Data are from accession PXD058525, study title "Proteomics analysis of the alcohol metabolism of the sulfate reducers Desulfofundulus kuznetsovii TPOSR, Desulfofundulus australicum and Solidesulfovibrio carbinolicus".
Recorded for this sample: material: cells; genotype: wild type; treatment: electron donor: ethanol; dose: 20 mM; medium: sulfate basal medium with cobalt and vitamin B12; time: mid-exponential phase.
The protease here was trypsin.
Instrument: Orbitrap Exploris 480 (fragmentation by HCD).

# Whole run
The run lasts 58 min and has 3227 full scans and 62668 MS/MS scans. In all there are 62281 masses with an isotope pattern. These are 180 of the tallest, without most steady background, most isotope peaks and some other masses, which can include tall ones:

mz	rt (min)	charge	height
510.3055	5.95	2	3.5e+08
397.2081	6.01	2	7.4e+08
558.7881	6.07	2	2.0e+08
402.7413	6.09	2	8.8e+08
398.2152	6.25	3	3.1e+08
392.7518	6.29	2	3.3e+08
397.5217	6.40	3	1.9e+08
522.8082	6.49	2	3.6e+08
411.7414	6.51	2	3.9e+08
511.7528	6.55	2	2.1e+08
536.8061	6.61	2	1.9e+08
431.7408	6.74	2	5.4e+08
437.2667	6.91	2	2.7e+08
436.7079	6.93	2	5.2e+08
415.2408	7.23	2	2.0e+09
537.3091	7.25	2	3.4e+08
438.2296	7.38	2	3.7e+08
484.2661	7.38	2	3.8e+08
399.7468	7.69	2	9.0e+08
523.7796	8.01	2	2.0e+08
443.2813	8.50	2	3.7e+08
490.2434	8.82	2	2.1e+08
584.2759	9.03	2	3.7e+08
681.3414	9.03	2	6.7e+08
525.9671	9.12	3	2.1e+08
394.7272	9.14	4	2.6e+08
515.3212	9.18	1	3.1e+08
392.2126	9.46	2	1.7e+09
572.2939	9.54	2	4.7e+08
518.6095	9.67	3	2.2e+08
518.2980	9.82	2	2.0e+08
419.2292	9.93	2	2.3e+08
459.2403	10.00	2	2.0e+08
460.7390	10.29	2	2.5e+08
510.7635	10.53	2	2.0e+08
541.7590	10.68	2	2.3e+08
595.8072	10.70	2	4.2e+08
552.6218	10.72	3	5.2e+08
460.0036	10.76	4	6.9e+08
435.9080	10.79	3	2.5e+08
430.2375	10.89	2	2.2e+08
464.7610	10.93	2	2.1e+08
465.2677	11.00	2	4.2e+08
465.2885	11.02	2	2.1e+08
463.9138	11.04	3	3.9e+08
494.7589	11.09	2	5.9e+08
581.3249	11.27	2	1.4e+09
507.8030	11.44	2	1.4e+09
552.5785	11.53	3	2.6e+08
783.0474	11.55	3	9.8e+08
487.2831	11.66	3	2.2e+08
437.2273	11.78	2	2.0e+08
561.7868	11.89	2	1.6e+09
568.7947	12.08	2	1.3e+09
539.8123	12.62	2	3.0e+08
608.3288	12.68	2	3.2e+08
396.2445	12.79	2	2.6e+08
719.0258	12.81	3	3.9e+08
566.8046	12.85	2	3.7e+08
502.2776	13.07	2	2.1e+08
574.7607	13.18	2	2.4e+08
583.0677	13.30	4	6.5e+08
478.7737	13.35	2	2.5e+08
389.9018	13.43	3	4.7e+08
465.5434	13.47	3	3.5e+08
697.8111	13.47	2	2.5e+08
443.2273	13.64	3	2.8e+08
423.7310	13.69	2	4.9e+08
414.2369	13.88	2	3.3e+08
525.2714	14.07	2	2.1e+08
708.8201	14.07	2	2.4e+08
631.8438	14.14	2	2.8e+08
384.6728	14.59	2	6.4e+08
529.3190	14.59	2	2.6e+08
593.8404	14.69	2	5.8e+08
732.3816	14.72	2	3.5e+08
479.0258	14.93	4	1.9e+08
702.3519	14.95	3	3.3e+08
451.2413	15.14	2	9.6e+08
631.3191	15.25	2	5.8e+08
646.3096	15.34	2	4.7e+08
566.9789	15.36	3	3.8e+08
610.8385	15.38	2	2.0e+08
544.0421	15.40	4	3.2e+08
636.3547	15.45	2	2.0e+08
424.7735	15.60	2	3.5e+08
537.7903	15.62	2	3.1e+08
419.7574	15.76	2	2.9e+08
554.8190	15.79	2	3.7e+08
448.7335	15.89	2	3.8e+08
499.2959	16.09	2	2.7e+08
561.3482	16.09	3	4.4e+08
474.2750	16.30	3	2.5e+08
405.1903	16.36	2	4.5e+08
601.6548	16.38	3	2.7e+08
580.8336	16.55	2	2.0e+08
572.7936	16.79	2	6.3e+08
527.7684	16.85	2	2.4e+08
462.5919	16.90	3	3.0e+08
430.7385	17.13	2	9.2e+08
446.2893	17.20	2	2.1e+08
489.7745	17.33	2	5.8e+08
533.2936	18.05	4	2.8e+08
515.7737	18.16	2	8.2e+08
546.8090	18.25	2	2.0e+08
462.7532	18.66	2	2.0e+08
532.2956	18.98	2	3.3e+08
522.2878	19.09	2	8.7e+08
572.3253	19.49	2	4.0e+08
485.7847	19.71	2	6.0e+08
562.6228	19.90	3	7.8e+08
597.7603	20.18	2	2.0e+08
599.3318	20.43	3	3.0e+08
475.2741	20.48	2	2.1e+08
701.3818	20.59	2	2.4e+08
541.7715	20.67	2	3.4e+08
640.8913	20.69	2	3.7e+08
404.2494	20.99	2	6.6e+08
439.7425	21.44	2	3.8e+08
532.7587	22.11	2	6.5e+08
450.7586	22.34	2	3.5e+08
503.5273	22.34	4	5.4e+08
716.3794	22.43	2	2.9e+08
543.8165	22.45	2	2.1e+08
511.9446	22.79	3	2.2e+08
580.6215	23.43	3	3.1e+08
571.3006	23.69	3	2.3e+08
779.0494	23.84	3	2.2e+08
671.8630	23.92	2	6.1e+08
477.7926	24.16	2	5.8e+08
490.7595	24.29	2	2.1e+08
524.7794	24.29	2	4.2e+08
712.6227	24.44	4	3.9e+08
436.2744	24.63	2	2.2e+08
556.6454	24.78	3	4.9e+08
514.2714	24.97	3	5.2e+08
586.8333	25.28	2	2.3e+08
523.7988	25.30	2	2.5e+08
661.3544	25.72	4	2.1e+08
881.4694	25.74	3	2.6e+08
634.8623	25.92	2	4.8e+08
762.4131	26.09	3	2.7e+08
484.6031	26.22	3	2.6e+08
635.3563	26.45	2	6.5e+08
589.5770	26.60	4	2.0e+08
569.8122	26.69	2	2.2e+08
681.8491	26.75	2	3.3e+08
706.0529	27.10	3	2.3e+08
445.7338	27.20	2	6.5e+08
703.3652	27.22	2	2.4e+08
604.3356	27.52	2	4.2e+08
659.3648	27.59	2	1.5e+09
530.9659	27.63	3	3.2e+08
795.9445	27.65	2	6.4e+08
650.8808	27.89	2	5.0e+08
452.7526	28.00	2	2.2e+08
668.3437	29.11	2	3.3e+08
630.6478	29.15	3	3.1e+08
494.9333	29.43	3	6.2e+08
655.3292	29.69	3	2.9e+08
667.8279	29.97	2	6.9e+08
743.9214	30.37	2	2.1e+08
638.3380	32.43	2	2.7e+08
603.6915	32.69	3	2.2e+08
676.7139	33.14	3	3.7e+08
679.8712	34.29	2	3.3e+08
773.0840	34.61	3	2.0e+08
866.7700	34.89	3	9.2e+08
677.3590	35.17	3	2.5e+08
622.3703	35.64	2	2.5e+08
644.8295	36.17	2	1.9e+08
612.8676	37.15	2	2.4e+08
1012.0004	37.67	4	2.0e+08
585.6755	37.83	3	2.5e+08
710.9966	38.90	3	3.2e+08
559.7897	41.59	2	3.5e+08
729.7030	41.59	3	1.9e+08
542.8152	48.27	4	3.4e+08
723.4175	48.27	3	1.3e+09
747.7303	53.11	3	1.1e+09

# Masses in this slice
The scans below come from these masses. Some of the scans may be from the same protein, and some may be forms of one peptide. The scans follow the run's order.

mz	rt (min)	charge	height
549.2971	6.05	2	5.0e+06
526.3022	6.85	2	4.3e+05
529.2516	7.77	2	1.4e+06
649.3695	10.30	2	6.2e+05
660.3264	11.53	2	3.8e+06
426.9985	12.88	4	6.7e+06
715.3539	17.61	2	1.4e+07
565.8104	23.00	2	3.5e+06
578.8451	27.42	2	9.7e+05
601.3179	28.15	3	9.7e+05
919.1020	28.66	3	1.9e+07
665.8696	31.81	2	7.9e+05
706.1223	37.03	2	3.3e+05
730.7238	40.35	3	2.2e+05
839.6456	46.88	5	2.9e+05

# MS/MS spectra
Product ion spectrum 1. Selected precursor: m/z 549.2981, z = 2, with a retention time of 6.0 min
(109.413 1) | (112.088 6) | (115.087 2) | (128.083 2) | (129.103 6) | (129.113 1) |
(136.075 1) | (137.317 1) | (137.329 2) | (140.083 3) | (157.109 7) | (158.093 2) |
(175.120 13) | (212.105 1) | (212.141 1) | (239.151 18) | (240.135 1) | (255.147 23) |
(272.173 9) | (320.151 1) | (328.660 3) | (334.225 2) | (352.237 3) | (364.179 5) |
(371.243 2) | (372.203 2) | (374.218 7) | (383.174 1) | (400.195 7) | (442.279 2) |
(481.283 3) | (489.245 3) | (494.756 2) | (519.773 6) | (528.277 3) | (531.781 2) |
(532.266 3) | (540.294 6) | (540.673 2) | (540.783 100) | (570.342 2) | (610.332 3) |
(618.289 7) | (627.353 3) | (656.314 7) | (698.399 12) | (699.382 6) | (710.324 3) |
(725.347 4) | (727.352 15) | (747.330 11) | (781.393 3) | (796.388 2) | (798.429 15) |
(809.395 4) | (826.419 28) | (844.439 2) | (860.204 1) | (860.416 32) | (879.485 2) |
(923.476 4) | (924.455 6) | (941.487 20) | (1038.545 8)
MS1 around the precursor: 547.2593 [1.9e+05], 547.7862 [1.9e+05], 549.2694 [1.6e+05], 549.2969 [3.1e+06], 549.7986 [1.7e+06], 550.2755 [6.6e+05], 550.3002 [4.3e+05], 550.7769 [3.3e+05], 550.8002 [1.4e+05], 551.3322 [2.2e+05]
Rank 1: RNEAGQAVPR
Certainty: almost certain
Alternative assignments: none close
Peak annotations:
(109.413 1) <unknown> | (112.088 6) <imm R-NH3> | (115.087 2) <unknown> | (128.083 2) <unknown> | (129.103 6) <unknown> | (129.113 1) <a1> |
(136.075 1) <unknown> | (137.317 1) <unknown> | (137.329 2) <unknown> | (140.083 3) <unknown> | (157.109 7) <y1-H2O> | (158.093 2) <y1-NH3> |
(175.120 13) <y1> | (212.105 1) <unknown> | (212.141 1) <unknown> | (239.151 18) <unknown> | (240.135 1) <unknown> | (255.147 23) <y2-NH3> |
(272.173 9) <y2> | (320.151 1) <b6-NH3++> | (328.660 3) <b6++> | (334.225 2) <unknown> | (352.237 3) <unknown> | (364.179 5) <b7++> |
(371.243 2) <y3> | (372.203 2) <a3> | (374.218 7) <unknown> | (383.174 1) <b3-NH3> | (400.195 7) <b3> | (442.279 2) <y4> |
(481.283 3) <unknown> | (489.245 3) <unknown> | (494.756 2) <unknown> | (519.773 6) <unknown> | (528.277 3) <unknown> | (531.781 2) <unknown> |
(532.266 3) <unknown> | (540.294 6) <prec-H2O++> | (540.673 2) <unknown> | (540.783 100) <prec-NH3++> | (570.342 2) <y5> | (610.332 3) <y6-NH3> |
(618.289 7) <unknown> | (627.353 3) <unknown> | (656.314 7) <b6> | (698.399 12) <y7> | (699.382 6) <unknown> | (710.324 3) <b7-NH3> |
(725.347 4) <unknown> | (727.352 15) <b7> | (747.330 11) <unknown> | (781.393 3) <unknown> | (796.388 2) <unknown> | (798.429 15) <a8> |
(809.395 4) <b8-NH3> | (826.419 28) <b8> | (844.439 2) <unknown> | (860.204 1) <unknown> | (860.416 32) <unknown> | (879.485 2) <unknown> |
(923.476 4) <b9> | (924.455 6) <y9-NH3> | (941.487 20) <y9> | (1038.545 8) <unknown>

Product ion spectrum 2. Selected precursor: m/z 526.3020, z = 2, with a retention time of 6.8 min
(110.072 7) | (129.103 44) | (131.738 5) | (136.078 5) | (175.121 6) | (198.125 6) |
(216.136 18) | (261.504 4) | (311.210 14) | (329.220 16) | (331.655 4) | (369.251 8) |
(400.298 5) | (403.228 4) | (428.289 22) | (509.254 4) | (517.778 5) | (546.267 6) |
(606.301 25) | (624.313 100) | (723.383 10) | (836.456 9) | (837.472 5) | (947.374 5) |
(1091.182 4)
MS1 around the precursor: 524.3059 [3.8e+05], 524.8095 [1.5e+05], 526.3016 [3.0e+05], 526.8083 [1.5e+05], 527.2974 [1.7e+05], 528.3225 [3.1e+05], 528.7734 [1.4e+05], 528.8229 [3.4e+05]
Rank 1: none found

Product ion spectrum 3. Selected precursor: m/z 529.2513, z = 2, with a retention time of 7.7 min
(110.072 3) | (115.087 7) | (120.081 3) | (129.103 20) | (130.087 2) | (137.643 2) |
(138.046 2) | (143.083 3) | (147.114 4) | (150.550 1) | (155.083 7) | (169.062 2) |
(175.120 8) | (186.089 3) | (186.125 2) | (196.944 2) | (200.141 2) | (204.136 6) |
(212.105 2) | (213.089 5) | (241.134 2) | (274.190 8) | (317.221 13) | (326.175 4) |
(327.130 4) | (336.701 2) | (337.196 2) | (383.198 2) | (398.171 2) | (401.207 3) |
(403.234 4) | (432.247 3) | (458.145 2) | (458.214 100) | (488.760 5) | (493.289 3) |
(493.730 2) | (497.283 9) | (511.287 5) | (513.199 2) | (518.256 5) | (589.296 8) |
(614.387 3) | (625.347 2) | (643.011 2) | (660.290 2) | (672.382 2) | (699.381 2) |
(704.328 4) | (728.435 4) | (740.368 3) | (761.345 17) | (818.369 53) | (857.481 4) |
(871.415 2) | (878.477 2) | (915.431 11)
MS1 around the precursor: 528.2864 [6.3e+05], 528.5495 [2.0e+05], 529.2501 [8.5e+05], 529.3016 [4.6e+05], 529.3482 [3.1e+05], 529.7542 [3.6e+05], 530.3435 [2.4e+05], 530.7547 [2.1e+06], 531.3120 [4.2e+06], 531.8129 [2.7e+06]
Rank 1: AAPGGDADEVR
Certainty: almost certain
Alternative assignments: none close
Peak annotations:
(110.072 3) <unknown> | (115.087 7) <a2> | (120.081 3) <unknown> | (129.103 20) <unknown> | (130.087 2) <unknown> | (137.643 2) <unknown> |
(138.046 2) <unknown> | (143.083 3) <b2> | (147.114 4) <unknown> | (150.550 1) <unknown> | (155.083 7) <internal-PG> | (169.062 2) <unknown> |
(175.120 8) <y1> | (186.089 3) <unknown> | (186.125 2) <unknown> | (196.944 2) <unknown> | (200.141 2) <unknown> | (204.136 6) <unknown> |
(212.105 2) <internal-PGG> | (213.089 5) <unknown> | (241.134 2) <unknown> | (274.190 8) <y2> | (317.221 13) <unknown> | (326.175 4) <unknown> |
(327.130 4) <internal-PGGD> | (336.701 2) <unknown> | (337.196 2) <unknown> | (383.198 2) <unknown> | (398.171 2) <internal-PGGDA> | (401.207 3) <unknown> |
(403.234 4) <y3> | (432.247 3) <unknown> | (458.145 2) <unknown> | (458.214 100) <y9++> | (488.760 5) <unknown> | (493.289 3) <unknown> |
(493.730 2) <y10++> | (497.283 9) <unknown> | (511.287 5) <unknown> | (513.199 2) <internal-PGGDAD> | (518.256 5) <y4> | (589.296 8) <y5> |
(614.387 3) <unknown> | (625.347 2) <unknown> | (643.011 2) <unknown> | (660.290 2) <unknown> | (672.382 2) <unknown> | (699.381 2) <unknown> |
(704.328 4) <y6> | (728.435 4) <unknown> | (740.368 3) <unknown> | (761.345 17) <y7> | (818.369 53) <y8> | (857.481 4) <unknown> |
(871.415 2) <unknown> | (878.477 2) <unknown> | (915.431 11) <y9>

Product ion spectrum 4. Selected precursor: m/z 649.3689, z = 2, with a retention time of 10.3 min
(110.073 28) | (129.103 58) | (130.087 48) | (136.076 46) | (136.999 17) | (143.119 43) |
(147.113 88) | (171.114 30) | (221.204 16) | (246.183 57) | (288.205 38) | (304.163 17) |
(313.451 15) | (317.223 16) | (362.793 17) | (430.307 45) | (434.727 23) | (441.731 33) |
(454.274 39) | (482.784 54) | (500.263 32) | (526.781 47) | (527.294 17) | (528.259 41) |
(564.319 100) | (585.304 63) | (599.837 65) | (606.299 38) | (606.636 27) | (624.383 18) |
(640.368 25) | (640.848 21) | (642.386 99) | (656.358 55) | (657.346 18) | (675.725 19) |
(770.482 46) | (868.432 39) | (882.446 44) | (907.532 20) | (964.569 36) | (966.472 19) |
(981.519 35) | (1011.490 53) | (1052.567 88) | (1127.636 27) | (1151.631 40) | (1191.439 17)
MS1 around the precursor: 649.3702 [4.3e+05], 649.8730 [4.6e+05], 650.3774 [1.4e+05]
Rank 1: VAYGHKPDLAVK
Certainty: almost certain
Alternative assignments: none close
Peak annotations:
(110.073 28) <imm H> | (129.103 58) <y1-H2O> | (130.087 48) <y1-NH3> | (136.076 46) <imm Y> | (136.999 17) <unknown> | (143.119 43) <a2> |
(147.113 88) <y1> | (171.114 30) <b2> | (221.204 16) <unknown> | (246.183 57) <y2> | (288.205 38) <unknown> | (304.163 17) <unknown> |
(313.451 15) <unknown> | (317.223 16) <y3> | (362.793 17) <unknown> | (430.307 45) <y4> | (434.727 23) <b8++> | (441.731 33) <unknown> |
(454.274 39) <y8++> | (482.784 54) <y9++> | (500.263 32) <a5> | (526.781 47) <b10++> | (527.294 17) <unknown> | (528.259 41) <b5> |
(564.319 100) <y10++> | (585.304 63) <unknown> | (599.837 65) <y11++> | (606.299 38) <unknown> | (606.636 27) <unknown> | (624.383 18) <y6-H2O> |
(640.368 25) <prec-H2O++> | (640.848 21) <prec-NH3++> | (642.386 99) <y6> | (656.358 55) <b6> | (657.346 18) <unknown> | (675.725 19) <unknown> |
(770.482 46) <y7> | (868.432 39) <b8> | (882.446 44) <unknown> | (907.532 20) <y8> | (964.569 36) <y9> | (966.472 19) <unknown> |
(981.519 35) <b9> | (1011.490 53) <unknown> | (1052.567 88) <b10> | (1127.636 27) <y10> | (1151.631 40) <b11> | (1191.439 17) <unknown>

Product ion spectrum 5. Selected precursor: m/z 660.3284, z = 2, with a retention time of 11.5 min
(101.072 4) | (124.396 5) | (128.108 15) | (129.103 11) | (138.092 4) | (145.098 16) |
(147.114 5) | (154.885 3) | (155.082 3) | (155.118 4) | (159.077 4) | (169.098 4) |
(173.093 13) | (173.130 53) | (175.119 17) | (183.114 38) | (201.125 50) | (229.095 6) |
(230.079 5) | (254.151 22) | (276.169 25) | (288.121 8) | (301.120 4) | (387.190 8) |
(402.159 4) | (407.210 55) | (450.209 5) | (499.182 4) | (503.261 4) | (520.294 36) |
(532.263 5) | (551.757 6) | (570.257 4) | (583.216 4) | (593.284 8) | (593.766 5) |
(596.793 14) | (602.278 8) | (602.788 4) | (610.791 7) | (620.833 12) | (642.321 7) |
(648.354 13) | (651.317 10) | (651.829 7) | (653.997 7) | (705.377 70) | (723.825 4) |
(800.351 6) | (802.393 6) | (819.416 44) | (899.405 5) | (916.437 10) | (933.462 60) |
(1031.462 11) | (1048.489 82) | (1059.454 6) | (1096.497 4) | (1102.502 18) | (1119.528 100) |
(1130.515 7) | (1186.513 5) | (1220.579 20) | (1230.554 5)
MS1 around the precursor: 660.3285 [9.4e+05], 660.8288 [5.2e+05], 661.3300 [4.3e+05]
Rank 1: VTADNNGQIMTR
Certainty: almost certain
Alternative assignments: none close
Peak annotations:
(101.072 4) <imm Q> | (124.396 5) <unknown> | (128.108 15) <unknown> | (129.103 11) <unknown> | (138.092 4) <unknown> | (145.098 16) <internal-TA-CO> |
(147.114 5) <unknown> | (154.885 3) <unknown> | (155.082 3) <internal-TA-H2O> | (155.118 4) <unknown> | (159.077 4) <unknown> | (169.098 4) <unknown> |
(173.093 13) <internal-TA> | (173.130 53) <a2> | (175.119 17) <y1> | (183.114 38) <b2-H2O> | (201.125 50) <b2> | (229.095 6) <internal-NN> |
(230.079 5) <internal-DN> | (254.151 22) <b3-H2O> | (276.169 25) <y2> | (288.121 8) <internal-TAD> | (301.120 4) <unknown> | (387.190 8) <b4> |
(402.159 4) <unknown> | (407.210 55) <y3> | (450.209 5) <unknown> | (499.182 4) <unknown> | (503.261 4) <unknown> | (520.294 36) <y4> |
(532.263 5) <unknown> | (551.757 6) <y10-NH3++> | (570.257 4) <unknown> | (583.216 4) <unknown> | (593.284 8) <unknown> | (593.766 5) <unknown> |
(596.793 14) <unknown> | (602.278 8) <y11-NH3++> | (602.788 4) <unknown> | (610.791 7) <y11++> | (620.833 12) <unknown> | (642.321 7) <unknown> |
(648.354 13) <y5> | (651.317 10) <prec-H2O++> | (651.829 7) <unknown> | (653.997 7) <unknown> | (705.377 70) <y6> | (723.825 4) <unknown> |
(800.351 6) <b8> | (802.393 6) <y7-NH3> | (819.416 44) <y7> | (899.405 5) <unknown> | (916.437 10) <y8-NH3> | (933.462 60) <y8> |
(1031.462 11) <y9-NH3> | (1048.489 82) <y9> | (1059.454 6) <unknown> | (1096.497 4) <unknown> | (1102.502 18) <y10-NH3> | (1119.528 100) <y10> |
(1130.515 7) <unknown> | (1186.513 5) <unknown> | (1220.579 20) <y11> | (1230.554 5) <unknown>

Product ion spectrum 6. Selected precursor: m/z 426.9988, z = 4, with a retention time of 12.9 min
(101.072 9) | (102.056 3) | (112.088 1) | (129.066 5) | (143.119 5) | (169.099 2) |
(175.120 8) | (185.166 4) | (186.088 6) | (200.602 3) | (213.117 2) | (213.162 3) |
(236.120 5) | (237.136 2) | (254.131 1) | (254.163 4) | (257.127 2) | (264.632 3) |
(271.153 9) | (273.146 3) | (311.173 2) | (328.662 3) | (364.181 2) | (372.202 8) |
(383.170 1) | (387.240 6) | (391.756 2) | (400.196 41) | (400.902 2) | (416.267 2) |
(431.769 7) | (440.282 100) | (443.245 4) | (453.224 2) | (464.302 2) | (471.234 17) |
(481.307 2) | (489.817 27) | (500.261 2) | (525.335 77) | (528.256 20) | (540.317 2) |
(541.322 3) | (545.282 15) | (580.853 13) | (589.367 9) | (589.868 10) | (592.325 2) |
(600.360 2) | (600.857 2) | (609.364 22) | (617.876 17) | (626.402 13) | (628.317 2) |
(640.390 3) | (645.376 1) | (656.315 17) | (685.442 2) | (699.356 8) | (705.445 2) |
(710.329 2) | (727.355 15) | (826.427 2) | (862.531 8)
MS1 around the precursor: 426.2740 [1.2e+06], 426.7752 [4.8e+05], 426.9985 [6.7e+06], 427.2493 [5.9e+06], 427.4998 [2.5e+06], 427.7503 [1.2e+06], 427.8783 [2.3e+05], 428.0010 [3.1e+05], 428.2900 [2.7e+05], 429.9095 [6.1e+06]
Against scan 1, this peptide measures about 607.38 Da heavier. Shared peaks include scan 1's b3, b6, b6++, b7, b7++, b8 and y1.
Rank 1: RNEAGQAVPRPILQR
Certainty: almost certain
Alternative assignments: none close
Peak annotations:
(101.072 9) <imm Q> | (102.056 3) <imm E> | (112.088 1) <imm R-NH3> | (129.066 5) <internal-AG> | (143.119 5) <unknown> | (169.099 2) <unknown> |
(175.120 8) <y1> | (185.166 4) <unknown> | (186.088 6) <internal-GQ> | (200.602 3) <b3++> | (213.117 2) <unknown> | (213.162 3) <unknown> |
(236.120 5) <b4++> | (237.136 2) <unknown> | (254.131 1) <unknown> | (254.163 4) <internal-PR> | (257.127 2) <internal-AGQ> | (264.632 3) <b5++> |
(271.153 9) <b2> | (273.146 3) <unknown> | (311.173 2) <unknown> | (328.662 3) <b6++> | (364.181 2) <b7++> | (372.202 8) <a3> |
(383.170 1) <b3-NH3> | (387.240 6) <unknown> | (391.756 2) <y6++> | (400.196 41) <b3> | (400.902 2) <unknown> | (416.267 2) <y3> |
(431.769 7) <y7-NH3++> | (440.282 100) <y7++> | (443.245 4) <unknown> | (453.224 2) <b4-H2O> | (464.302 2) <internal-PRPI> | (471.234 17) <b4> |
(481.307 2) <y8-NH3++> | (489.817 27) <y8++> | (500.261 2) <a5> | (525.335 77) <y9++> | (528.256 20) <b5> | (540.317 2) <unknown> |
(541.322 3) <unknown> | (545.282 15) <unknown> | (580.853 13) <y10-NH3++> | (589.367 9) <y10++> | (589.868 10) <y10++ 13C> | (592.325 2) <unknown> |
(600.360 2) <unknown> | (600.857 2) <unknown> | (609.364 22) <unknown> | (617.876 17) <y11++> | (626.402 13) <y5> | (628.317 2) <a6> |
(640.390 3) <unknown> | (645.376 1) <unknown> | (656.315 17) <b6> | (685.442 2) <unknown> | (699.356 8) <a7> | (705.445 2) <internal-PRPILQ> |
(710.329 2) <b7-NH3> | (727.355 15) <b7> | (826.427 2) <b8> | (862.531 8) <y7-NH3>

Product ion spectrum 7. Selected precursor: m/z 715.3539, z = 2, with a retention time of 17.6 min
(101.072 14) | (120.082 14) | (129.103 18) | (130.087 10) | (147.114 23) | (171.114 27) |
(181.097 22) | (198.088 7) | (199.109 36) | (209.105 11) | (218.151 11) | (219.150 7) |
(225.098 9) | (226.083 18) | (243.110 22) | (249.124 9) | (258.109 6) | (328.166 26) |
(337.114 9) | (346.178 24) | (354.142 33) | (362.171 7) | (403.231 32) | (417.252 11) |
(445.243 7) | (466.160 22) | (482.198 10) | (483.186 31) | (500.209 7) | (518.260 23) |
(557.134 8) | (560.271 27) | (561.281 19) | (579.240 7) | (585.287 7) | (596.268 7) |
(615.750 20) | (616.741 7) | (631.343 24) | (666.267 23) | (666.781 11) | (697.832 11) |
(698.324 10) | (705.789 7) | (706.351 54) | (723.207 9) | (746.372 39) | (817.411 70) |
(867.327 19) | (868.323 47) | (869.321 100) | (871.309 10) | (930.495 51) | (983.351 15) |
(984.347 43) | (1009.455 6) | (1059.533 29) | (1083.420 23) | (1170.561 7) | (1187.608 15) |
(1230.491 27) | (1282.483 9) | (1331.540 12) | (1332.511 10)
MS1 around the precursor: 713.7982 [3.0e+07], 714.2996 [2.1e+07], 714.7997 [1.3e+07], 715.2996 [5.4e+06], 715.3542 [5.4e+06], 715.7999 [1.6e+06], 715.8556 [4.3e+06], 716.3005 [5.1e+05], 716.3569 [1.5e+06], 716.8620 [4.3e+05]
Rank 1: QNQELADIDGQAK
Certainty: almost certain
Alternative assignments: none close
Peak annotations:
(101.072 14) <a1> | (120.082 14) <unknown> | (129.103 18) <y1-H2O> | (130.087 10) <y1-NH3> | (147.114 23) <y1> | (171.114 27) <unknown> |
(181.097 22) <unknown> | (198.088 7) <unknown> | (199.109 36) <unknown> | (209.105 11) <unknown> | (218.151 11) <y2> | (219.150 7) <unknown> |
(225.098 9) <b2-H2O> | (226.083 18) <b2-NH3> | (243.110 22) <b2> | (249.124 9) <unknown> | (258.109 6) <internal-QE> | (328.166 26) <unknown> |
(337.114 9) <unknown> | (346.178 24) <unknown> | (354.142 33) <b3-NH3> | (362.171 7) <unknown> | (403.231 32) <y4> | (417.252 11) <unknown> |
(445.243 7) <unknown> | (466.160 22) <unknown> | (482.198 10) <b4-H2O> | (483.186 31) <b4-NH3> | (500.209 7) <b4> | (518.260 23) <y5> |
(557.134 8) <unknown> | (560.271 27) <unknown> | (561.281 19) <unknown> | (579.240 7) <unknown> | (585.287 7) <unknown> | (596.268 7) <b5-NH3> |
(615.750 20) <unknown> | (616.741 7) <unknown> | (631.343 24) <y6> | (666.267 23) <unknown> | (666.781 11) <unknown> | (697.832 11) <unknown> |
(698.324 10) <unknown> | (705.789 7) <unknown> | (706.351 54) <prec-H2O++> | (723.207 9) <unknown> | (746.372 39) <y7> | (817.411 70) <y8> |
(867.327 19) <unknown> | (868.323 47) <unknown> | (869.321 100) <unknown> | (871.309 10) <unknown> | (930.495 51) <y9> | (983.351 15) <unknown> |
(984.347 43) <unknown> | (1009.455 6) <unknown> | (1059.533 29) <y10> | (1083.420 23) <unknown> | (1170.561 7) <y11-NH3> | (1187.608 15) <y11> |
(1230.491 27) <unknown> | (1282.483 9) <unknown> | (1331.540 12) <unknown> | (1332.511 10) <unknown>

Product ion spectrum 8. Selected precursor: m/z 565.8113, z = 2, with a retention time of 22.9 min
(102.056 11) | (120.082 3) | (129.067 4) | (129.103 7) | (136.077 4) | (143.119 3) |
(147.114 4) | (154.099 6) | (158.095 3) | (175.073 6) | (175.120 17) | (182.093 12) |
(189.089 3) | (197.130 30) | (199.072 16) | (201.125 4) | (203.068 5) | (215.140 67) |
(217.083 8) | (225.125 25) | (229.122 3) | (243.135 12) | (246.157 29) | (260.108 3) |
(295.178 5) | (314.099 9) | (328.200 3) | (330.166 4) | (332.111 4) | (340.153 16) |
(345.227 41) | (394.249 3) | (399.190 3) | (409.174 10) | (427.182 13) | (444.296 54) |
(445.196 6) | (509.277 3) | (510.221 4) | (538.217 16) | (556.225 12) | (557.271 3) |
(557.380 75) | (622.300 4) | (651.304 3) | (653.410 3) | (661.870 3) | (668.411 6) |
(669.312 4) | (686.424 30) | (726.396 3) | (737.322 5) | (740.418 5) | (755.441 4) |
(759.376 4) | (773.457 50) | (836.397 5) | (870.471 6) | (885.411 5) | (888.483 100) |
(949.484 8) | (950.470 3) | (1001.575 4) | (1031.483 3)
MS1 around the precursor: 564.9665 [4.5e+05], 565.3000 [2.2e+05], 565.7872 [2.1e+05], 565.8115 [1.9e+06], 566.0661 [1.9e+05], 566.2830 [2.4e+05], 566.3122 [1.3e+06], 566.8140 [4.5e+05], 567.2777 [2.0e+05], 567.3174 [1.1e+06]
Rank 1: ELDSELVVAR
Certainty: almost certain
Alternative assignments: none close
Peak annotations:
(102.056 11) <a1> | (120.082 3) <unknown> | (129.067 4) <unknown> | (129.103 7) <unknown> | (136.077 4) <unknown> | (143.119 3) <unknown> |
(147.114 4) <unknown> | (154.099 6) <unknown> | (158.095 3) <y1-NH3> | (175.073 6) <internal-DS-CO> | (175.120 17) <y1> | (182.093 12) <unknown> |
(189.089 3) <internal-SE-CO> | (197.130 30) <unknown> | (199.072 16) <internal-SE-H2O> | (201.125 4) <unknown> | (203.068 5) <internal-DS> | (215.140 67) <a2> |
(217.083 8) <internal-SE> | (225.125 25) <b2-H2O> | (229.122 3) <unknown> | (243.135 12) <b2> | (246.157 29) <y2> | (260.108 3) <unknown> |
(295.178 5) <unknown> | (314.099 9) <internal-DSE-H2O> | (328.200 3) <y3-NH3> | (330.166 4) <a3> | (332.111 4) <internal-DSE> | (340.153 16) <b3-H2O> |
(345.227 41) <y3> | (394.249 3) <unknown> | (399.190 3) <unknown> | (409.174 10) <unknown> | (427.182 13) <b4-H2O> | (444.296 54) <y4> |
(445.196 6) <b4> | (509.277 3) <unknown> | (510.221 4) <unknown> | (538.217 16) <unknown> | (556.225 12) <b5-H2O> | (557.271 3) <unknown> |
(557.380 75) <y5> | (622.300 4) <unknown> | (651.304 3) <unknown> | (653.410 3) <unknown> | (661.870 3) <unknown> | (668.411 6) <y6-H2O> |
(669.312 4) <b6-H2O> | (686.424 30) <y6> | (726.396 3) <unknown> | (737.322 5) <unknown> | (740.418 5) <unknown> | (755.441 4) <y7-H2O> |
(759.376 4) <unknown> | (773.457 50) <y7> | (836.397 5) <unknown> | (870.471 6) <y8-H2O> | (885.411 5) <unknown> | (888.483 100) <y8> |
(949.484 8) <unknown> | (950.470 3) <unknown> | (1001.575 4) <y9> | (1031.483 3) <unknown>

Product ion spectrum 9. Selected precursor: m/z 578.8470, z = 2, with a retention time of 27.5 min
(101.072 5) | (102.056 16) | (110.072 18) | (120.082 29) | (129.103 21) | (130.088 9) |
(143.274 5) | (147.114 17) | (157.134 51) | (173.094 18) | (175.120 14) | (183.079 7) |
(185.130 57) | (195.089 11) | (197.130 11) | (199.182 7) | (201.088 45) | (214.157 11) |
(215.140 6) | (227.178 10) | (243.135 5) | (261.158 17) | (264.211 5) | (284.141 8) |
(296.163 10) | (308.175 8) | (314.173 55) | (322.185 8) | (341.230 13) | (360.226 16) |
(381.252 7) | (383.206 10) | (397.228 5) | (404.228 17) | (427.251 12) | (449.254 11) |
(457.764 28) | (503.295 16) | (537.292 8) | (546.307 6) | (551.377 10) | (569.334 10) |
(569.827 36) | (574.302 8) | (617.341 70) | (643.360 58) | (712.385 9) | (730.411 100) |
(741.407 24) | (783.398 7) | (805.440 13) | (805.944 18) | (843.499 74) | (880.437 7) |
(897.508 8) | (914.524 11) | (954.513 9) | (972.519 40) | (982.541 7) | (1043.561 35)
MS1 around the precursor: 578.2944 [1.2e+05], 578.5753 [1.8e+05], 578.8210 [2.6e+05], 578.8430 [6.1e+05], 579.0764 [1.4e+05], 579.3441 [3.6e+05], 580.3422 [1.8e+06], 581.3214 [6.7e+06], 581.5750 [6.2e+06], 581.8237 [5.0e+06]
Rank 1: EAILLNVATGR
Certainty: highly likely
Alternative assignments: none close
Peak annotations:
(101.072 5) <unknown> | (102.056 16) <a1> | (110.072 18) <unknown> | (120.082 29) <unknown> | (129.103 21) <unknown> | (130.088 9) <unknown> |
(143.274 5) <unknown> | (147.114 17) <unknown> | (157.134 51) <internal-AI-CO> | (173.094 18) <a2> | (175.120 14) <y1> | (183.079 7) <b2-H2O> |
(185.130 57) <internal-AI> | (195.089 11) <unknown> | (197.130 11) <unknown> | (199.182 7) <internal-IL-CO> | (201.088 45) <b2> | (214.157 11) <unknown> |
(215.140 6) <unknown> | (227.178 10) <internal-IL> | (243.135 5) <unknown> | (261.158 17) <unknown> | (264.211 5) <unknown> | (284.141 8) <unknown> |
(296.163 10) <b3-H2O> | (308.175 8) <unknown> | (314.173 55) <b3> | (322.185 8) <unknown> | (341.230 13) <unknown> | (360.226 16) <unknown> |
(381.252 7) <unknown> | (383.206 10) <unknown> | (397.228 5) <unknown> | (404.228 17) <y4> | (427.251 12) <b4> | (449.254 11) <unknown> |
(457.764 28) <unknown> | (503.295 16) <y5> | (537.292 8) <unknown> | (546.307 6) <unknown> | (551.377 10) <unknown> | (569.334 10) <unknown> |
(569.827 36) <prec-H2O++> | (574.302 8) <unknown> | (617.341 70) <y6> | (643.360 58) <unknown> | (712.385 9) <unknown> | (730.411 100) <y7> |
(741.407 24) <unknown> | (783.398 7) <unknown> | (805.440 13) <unknown> | (805.944 18) <unknown> | (843.499 74) <y8> | (880.437 7) <unknown> |
(897.508 8) <unknown> | (914.524 11) <unknown> | (954.513 9) <unknown> | (972.519 40) <unknown> | (982.541 7) <b10> | (1043.561 35) <unknown>

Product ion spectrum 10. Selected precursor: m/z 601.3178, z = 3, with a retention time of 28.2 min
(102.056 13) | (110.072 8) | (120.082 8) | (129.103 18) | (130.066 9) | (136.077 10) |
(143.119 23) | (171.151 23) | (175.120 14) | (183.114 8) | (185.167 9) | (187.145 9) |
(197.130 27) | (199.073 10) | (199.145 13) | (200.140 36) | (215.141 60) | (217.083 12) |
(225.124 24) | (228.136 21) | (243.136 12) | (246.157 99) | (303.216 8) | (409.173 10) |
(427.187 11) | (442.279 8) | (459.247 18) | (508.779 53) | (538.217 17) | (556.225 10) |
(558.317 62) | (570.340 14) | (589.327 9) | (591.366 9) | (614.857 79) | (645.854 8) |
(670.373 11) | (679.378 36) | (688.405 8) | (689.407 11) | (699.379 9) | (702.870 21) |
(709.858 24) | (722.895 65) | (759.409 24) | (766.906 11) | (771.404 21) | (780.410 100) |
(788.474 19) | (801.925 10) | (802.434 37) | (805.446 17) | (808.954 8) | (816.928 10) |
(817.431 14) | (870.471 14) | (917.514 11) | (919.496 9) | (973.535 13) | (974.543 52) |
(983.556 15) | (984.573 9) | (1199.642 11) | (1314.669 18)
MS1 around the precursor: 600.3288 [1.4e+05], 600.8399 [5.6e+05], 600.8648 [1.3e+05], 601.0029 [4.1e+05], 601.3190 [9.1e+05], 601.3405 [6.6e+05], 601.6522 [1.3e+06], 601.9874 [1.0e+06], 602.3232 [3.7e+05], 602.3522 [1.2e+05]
Compared with scan 8, this peptide measures about 671.32 Da heavier. Shared peaks include scan 8's b2, y1 and y2.
Rank 1: ELDSELVVARESLDAR
Certainty: almost certain
Alternative assignments: none close
Peak annotations:
(102.056 13) <a1> | (110.072 8) <unknown> | (120.082 8) <unknown> | (129.103 18) <unknown> | (130.066 9) <unknown> | (136.077 10) <unknown> |
(143.119 23) <unknown> | (171.151 23) <internal-VV-CO> | (175.120 14) <y1> | (183.114 8) <unknown> | (185.167 9) <unknown> | (187.145 9) <unknown> |
(197.130 27) <unknown> | (199.073 10) <internal-SE-H2O> | (199.145 13) <internal-VV> | (200.140 36) <unknown> | (215.141 60) <a2> | (217.083 12) <internal-SE> |
(225.124 24) <b2-H2O> | (228.136 21) <unknown> | (243.136 12) <b2> | (246.157 99) <y2> | (303.216 8) <unknown> | (409.173 10) <unknown> |
(427.187 11) <b4-H2O> | (442.279 8) <unknown> | (459.247 18) <y8++> | (508.779 53) <y9++> | (538.217 17) <unknown> | (556.225 10) <b5-H2O> |
(558.317 62) <y10++> | (570.340 14) <unknown> | (589.327 9) <unknown> | (591.366 9) <unknown> | (614.857 79) <y11++> | (645.854 8) <unknown> |
(670.373 11) <y12-H2O++> | (679.378 36) <y12++> | (688.405 8) <unknown> | (689.407 11) <unknown> | (699.379 9) <unknown> | (702.870 21) <unknown> |
(709.858 24) <unknown> | (722.895 65) <y13++> | (759.409 24) <unknown> | (766.906 11) <unknown> | (771.404 21) <y14-H2O++> | (780.410 100) <y14++> |
(788.474 19) <unknown> | (801.925 10) <unknown> | (802.434 37) <unknown> | (805.446 17) <unknown> | (808.954 8) <unknown> | (816.928 10) <unknown> |
(817.431 14) <unknown> | (870.471 14) <unknown> | (917.514 11) <unknown> | (919.496 9) <unknown> | (973.535 13) <unknown> | (974.543 52) <unknown> |
(983.556 15) <unknown> | (984.573 9) <unknown> | (1199.642 11) <unknown> | (1314.669 18) <unknown>

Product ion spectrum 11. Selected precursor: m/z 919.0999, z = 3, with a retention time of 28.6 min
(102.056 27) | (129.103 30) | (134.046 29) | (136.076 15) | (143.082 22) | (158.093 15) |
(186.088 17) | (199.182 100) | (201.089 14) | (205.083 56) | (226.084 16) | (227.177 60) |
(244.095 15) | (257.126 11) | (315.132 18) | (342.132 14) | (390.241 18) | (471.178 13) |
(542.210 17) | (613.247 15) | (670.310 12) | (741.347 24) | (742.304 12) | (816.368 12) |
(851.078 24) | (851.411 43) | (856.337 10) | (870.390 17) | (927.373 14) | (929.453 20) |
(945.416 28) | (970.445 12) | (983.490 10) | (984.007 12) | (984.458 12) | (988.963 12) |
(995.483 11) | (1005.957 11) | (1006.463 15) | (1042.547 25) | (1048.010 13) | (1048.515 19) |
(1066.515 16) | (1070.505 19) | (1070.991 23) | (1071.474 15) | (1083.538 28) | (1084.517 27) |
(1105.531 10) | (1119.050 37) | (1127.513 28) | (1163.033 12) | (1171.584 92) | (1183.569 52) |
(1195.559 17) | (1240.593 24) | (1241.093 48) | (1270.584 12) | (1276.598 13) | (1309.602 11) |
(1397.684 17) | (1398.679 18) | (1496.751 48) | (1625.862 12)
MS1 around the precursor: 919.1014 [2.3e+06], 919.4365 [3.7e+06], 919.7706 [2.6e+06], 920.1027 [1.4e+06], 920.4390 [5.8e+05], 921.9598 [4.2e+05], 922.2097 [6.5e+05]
Rank 1: LIYWSEHIEPEVKPEDEAAENAAD
Certainty: almost certain
Alternative assignments: none close
Peak annotations:
(102.056 27) <imm E> | (129.103 30) <unknown> | (134.046 29) <y1> | (136.076 15) <imm Y> | (143.082 22) <internal-AA> | (158.093 15) <internal-NA-CO> |
(186.088 17) <internal-NA> | (199.182 100) <a2> | (201.089 14) <internal-EA> | (205.083 56) <y2> | (226.084 16) <internal-EN-H2O> | (227.177 60) <b2> |
(244.095 15) <internal-EN> | (257.126 11) <internal-NAA> | (315.132 18) <internal-AEN> | (342.132 14) <internal-PED> | (390.241 18) <b3> | (471.178 13) <internal-PEDE> |
(542.210 17) <internal-PEDEA> | (613.247 15) <internal-PEDEAA> | (670.310 12) <unknown> | (741.347 24) <unknown> | (742.304 12) <unknown> | (816.368 12) <unknown> |
(851.078 24) <unknown> | (851.411 43) <unknown> | (856.337 10) <unknown> | (870.390 17) <unknown> | (927.373 14) <unknown> | (929.453 20) <b7> |
(945.416 28) <unknown> | (970.445 12) <unknown> | (983.490 10) <b16++> | (984.007 12) <unknown> | (984.458 12) <unknown> | (988.963 12) <unknown> |
(995.483 11) <unknown> | (1005.957 11) <unknown> | (1006.463 15) <unknown> | (1042.547 25) <b8> | (1048.010 13) <b17++> | (1048.515 19) <b17++ 13C> |
(1066.515 16) <unknown> | (1070.505 19) <unknown> | (1070.991 23) <unknown> | (1071.474 15) <unknown> | (1083.538 28) <b18++> | (1084.517 27) <unknown> |
(1105.531 10) <unknown> | (1119.050 37) <b19++> | (1127.513 28) <unknown> | (1163.033 12) <unknown> | (1171.584 92) <b9> | (1183.569 52) <b20++> |
(1195.559 17) <unknown> | (1240.593 24) <b21++> | (1241.093 48) <b21++ 13C> | (1270.584 12) <unknown> | (1276.598 13) <unknown> | (1309.602 11) <unknown> |
(1397.684 17) <b11> | (1398.679 18) <b11 13C> | (1496.751 48) <b12> | (1625.862 12) <unknown>

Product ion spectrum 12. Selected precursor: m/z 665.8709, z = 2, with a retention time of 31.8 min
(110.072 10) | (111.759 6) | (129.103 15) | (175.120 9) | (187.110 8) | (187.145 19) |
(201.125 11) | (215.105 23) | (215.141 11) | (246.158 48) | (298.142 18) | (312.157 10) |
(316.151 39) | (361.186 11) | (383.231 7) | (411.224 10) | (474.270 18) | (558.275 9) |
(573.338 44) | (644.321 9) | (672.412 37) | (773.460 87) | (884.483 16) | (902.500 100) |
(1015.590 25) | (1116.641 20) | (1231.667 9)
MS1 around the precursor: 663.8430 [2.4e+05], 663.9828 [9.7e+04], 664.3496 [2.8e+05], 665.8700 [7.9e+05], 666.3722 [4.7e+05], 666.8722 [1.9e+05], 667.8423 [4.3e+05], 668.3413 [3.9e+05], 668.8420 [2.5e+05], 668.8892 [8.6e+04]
Rank 1: VDTLETVVLDAR
Certainty: almost certain
Alternative assignments: none close
Peak annotations:
(110.072 10) <unknown> | (111.759 6) <unknown> | (129.103 15) <unknown> | (175.120 9) <y1> | (187.110 8) <a2> | (187.145 19) <internal-TL-CO> |
(201.125 11) <internal-TV> | (215.105 23) <b2> | (215.141 11) <internal-TL> | (246.158 48) <y2> | (298.142 18) <b3-H2O> | (312.157 10) <unknown> |
(316.151 39) <b3> | (361.186 11) <y3> | (383.231 7) <unknown> | (411.224 10) <b4-H2O> | (474.270 18) <y4> | (558.275 9) <b5> |
(573.338 44) <y5> | (644.321 9) <unknown> | (672.412 37) <y6> | (773.460 87) <y7> | (884.483 16) <y8-H2O> | (902.500 100) <y8> |
(1015.590 25) <y9> | (1116.641 20) <y10> | (1231.667 9) <y11>

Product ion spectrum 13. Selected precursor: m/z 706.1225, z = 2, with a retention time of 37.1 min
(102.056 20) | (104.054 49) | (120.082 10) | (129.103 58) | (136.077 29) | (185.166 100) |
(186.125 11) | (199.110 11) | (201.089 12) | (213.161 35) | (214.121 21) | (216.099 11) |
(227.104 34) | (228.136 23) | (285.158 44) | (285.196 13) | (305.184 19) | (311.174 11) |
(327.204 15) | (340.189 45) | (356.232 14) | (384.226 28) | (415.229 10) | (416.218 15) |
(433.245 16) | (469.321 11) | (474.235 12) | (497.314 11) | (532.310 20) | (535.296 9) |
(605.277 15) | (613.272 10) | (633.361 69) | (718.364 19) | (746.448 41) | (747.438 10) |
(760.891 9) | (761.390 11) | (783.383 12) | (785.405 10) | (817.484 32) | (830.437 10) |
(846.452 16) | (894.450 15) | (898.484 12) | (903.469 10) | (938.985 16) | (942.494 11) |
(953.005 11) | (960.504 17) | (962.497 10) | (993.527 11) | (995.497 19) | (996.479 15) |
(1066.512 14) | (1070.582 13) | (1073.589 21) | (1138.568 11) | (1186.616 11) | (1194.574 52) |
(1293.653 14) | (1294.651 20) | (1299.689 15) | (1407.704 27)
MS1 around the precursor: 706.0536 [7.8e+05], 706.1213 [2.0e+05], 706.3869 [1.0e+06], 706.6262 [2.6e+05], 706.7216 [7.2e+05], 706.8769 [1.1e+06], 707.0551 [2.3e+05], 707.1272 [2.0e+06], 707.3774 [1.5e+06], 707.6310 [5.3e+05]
Rank 1: unassigned
Some peaks fit a peptide that may have been co-isolated: EAIKDIDLTAKYEVSEAMALTVQTGK [z=4] - 305.184 [y3], 532.310 [y5], 633.361 [y6], 785.405 [b7], 817.484 [y8], 898.484 [b8]

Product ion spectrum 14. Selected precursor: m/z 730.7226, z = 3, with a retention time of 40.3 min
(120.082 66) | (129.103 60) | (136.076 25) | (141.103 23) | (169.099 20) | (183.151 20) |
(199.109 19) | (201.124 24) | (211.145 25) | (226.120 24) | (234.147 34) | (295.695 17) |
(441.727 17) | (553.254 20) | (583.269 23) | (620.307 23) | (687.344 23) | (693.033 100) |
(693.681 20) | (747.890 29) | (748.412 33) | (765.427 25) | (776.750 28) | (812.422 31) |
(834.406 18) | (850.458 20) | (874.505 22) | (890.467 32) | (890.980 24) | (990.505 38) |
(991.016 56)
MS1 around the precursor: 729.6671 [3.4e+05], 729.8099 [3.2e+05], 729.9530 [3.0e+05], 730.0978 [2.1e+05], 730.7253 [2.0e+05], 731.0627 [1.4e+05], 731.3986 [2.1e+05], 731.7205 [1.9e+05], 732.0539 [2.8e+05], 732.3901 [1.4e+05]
Rank 1: LPAEGVEPEFDKLLSMTVSK
Certainty: highly likely
Alternative assignments: none close
Peak annotations:
(120.082 66) <imm F> | (129.103 60) <y1-H2O> | (136.076 25) <unknown> | (141.103 23) <unknown> | (169.099 20) <unknown> | (183.151 20) <a2> |
(199.109 19) <unknown> | (201.124 24) <unknown> | (211.145 25) <b2> | (226.120 24) <unknown> | (234.147 34) <y2> | (295.695 17) <unknown> |
(441.727 17) <unknown> | (553.254 20) <unknown> | (583.269 23) <unknown> | (620.307 23) <unknown> | (687.344 23) <unknown> | (693.033 100) <unknown> |
(693.681 20) <unknown> | (747.890 29) <y13++> | (748.412 33) <unknown> | (765.427 25) <y7> | (776.750 28) <unknown> | (812.422 31) <y14++> |
(834.406 18) <unknown> | (850.458 20) <unknown> | (874.505 22) <unknown> | (890.467 32) <y16++> | (890.980 24) <unknown> | (990.505 38) <y18++> |
(991.016 56) <y18++ 13C>

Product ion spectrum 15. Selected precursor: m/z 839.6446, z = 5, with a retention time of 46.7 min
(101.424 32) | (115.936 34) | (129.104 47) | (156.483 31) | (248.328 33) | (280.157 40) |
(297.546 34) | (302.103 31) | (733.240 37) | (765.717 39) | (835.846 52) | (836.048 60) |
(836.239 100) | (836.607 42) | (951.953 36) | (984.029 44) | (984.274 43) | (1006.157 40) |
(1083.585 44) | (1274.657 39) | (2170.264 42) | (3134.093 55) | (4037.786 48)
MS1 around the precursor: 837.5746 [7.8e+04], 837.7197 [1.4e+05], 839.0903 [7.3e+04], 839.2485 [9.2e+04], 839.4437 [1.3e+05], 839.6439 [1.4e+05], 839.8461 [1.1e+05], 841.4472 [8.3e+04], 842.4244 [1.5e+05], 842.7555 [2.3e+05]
Rank 1: no reliable match

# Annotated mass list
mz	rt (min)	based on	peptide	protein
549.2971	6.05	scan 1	RNEAGQAVPR	Uncharacterized protein (A0A4V0YQR2)
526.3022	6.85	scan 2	no label	-
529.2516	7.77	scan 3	AAPGGDADEVR	Phage-shock protein (A0A4P6HMM7)
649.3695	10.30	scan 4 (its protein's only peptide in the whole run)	VAYGHKPDLAVK	Nitrate reductase (A0A4P6HMH5) (rests on one peptide)
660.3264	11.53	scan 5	VTADNNGQIMTR	Lipoprotein (A0A4P6I4T0)
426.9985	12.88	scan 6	RNEAGQAVPRPILQR	Uncharacterized protein (A0A4V0YQR2)
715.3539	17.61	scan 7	QNQELADIDGQAK	Uncharacterized protein (A0A4V0YQR2)
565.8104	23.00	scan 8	ELDSELVVAR	Uncharacterized protein (A0A4V0YQR2)
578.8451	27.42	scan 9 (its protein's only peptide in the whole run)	EAILLNVATGR	Type I restriction endonuclease subunit R (A0A4P6HQA2) (rests on one peptide)
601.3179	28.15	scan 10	ELDSELVVARESLDAR	Uncharacterized protein (A0A4V0YQR2)
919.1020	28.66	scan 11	LIYWSEHIEPEVKPEDEAAENAAD	Uncharacterized protein (A0A4V0YQR2)
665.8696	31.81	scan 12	VDTLETVVLDAR	Phage-shock protein (A0A4P6HMM7)
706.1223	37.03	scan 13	no label	-
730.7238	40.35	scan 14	LPAEGVEPEFDKLLSMTVSK	Lipoprotein (A0A4P6I4T0)
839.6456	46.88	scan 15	no label	-

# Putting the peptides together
- Scans 1, 6, 7, 8, 10 and 11: 6 peptides of Uncharacterized protein (C3Y92_08095, A0A4V0YQR2, Solidesulfovibrio carbinolicus). These scans cover residues 122-150, 165-179 and 230-253 of its 253 residues.
- Scans 3 and 12: 2 peptides of Phage-shock protein (C3Y92_03510, A0A4P6HMM7, Solidesulfovibrio carbinolicus). These scans cover residues 38-48 and 64-75 of its 84 residues.
- Scans 5 and 14: 2 peptides of Lipoprotein (C3Y92_17900, A0A4P6I4T0, Solidesulfovibrio carbinolicus). These scans cover residues 143-154 and 164-183 of its 209 residues.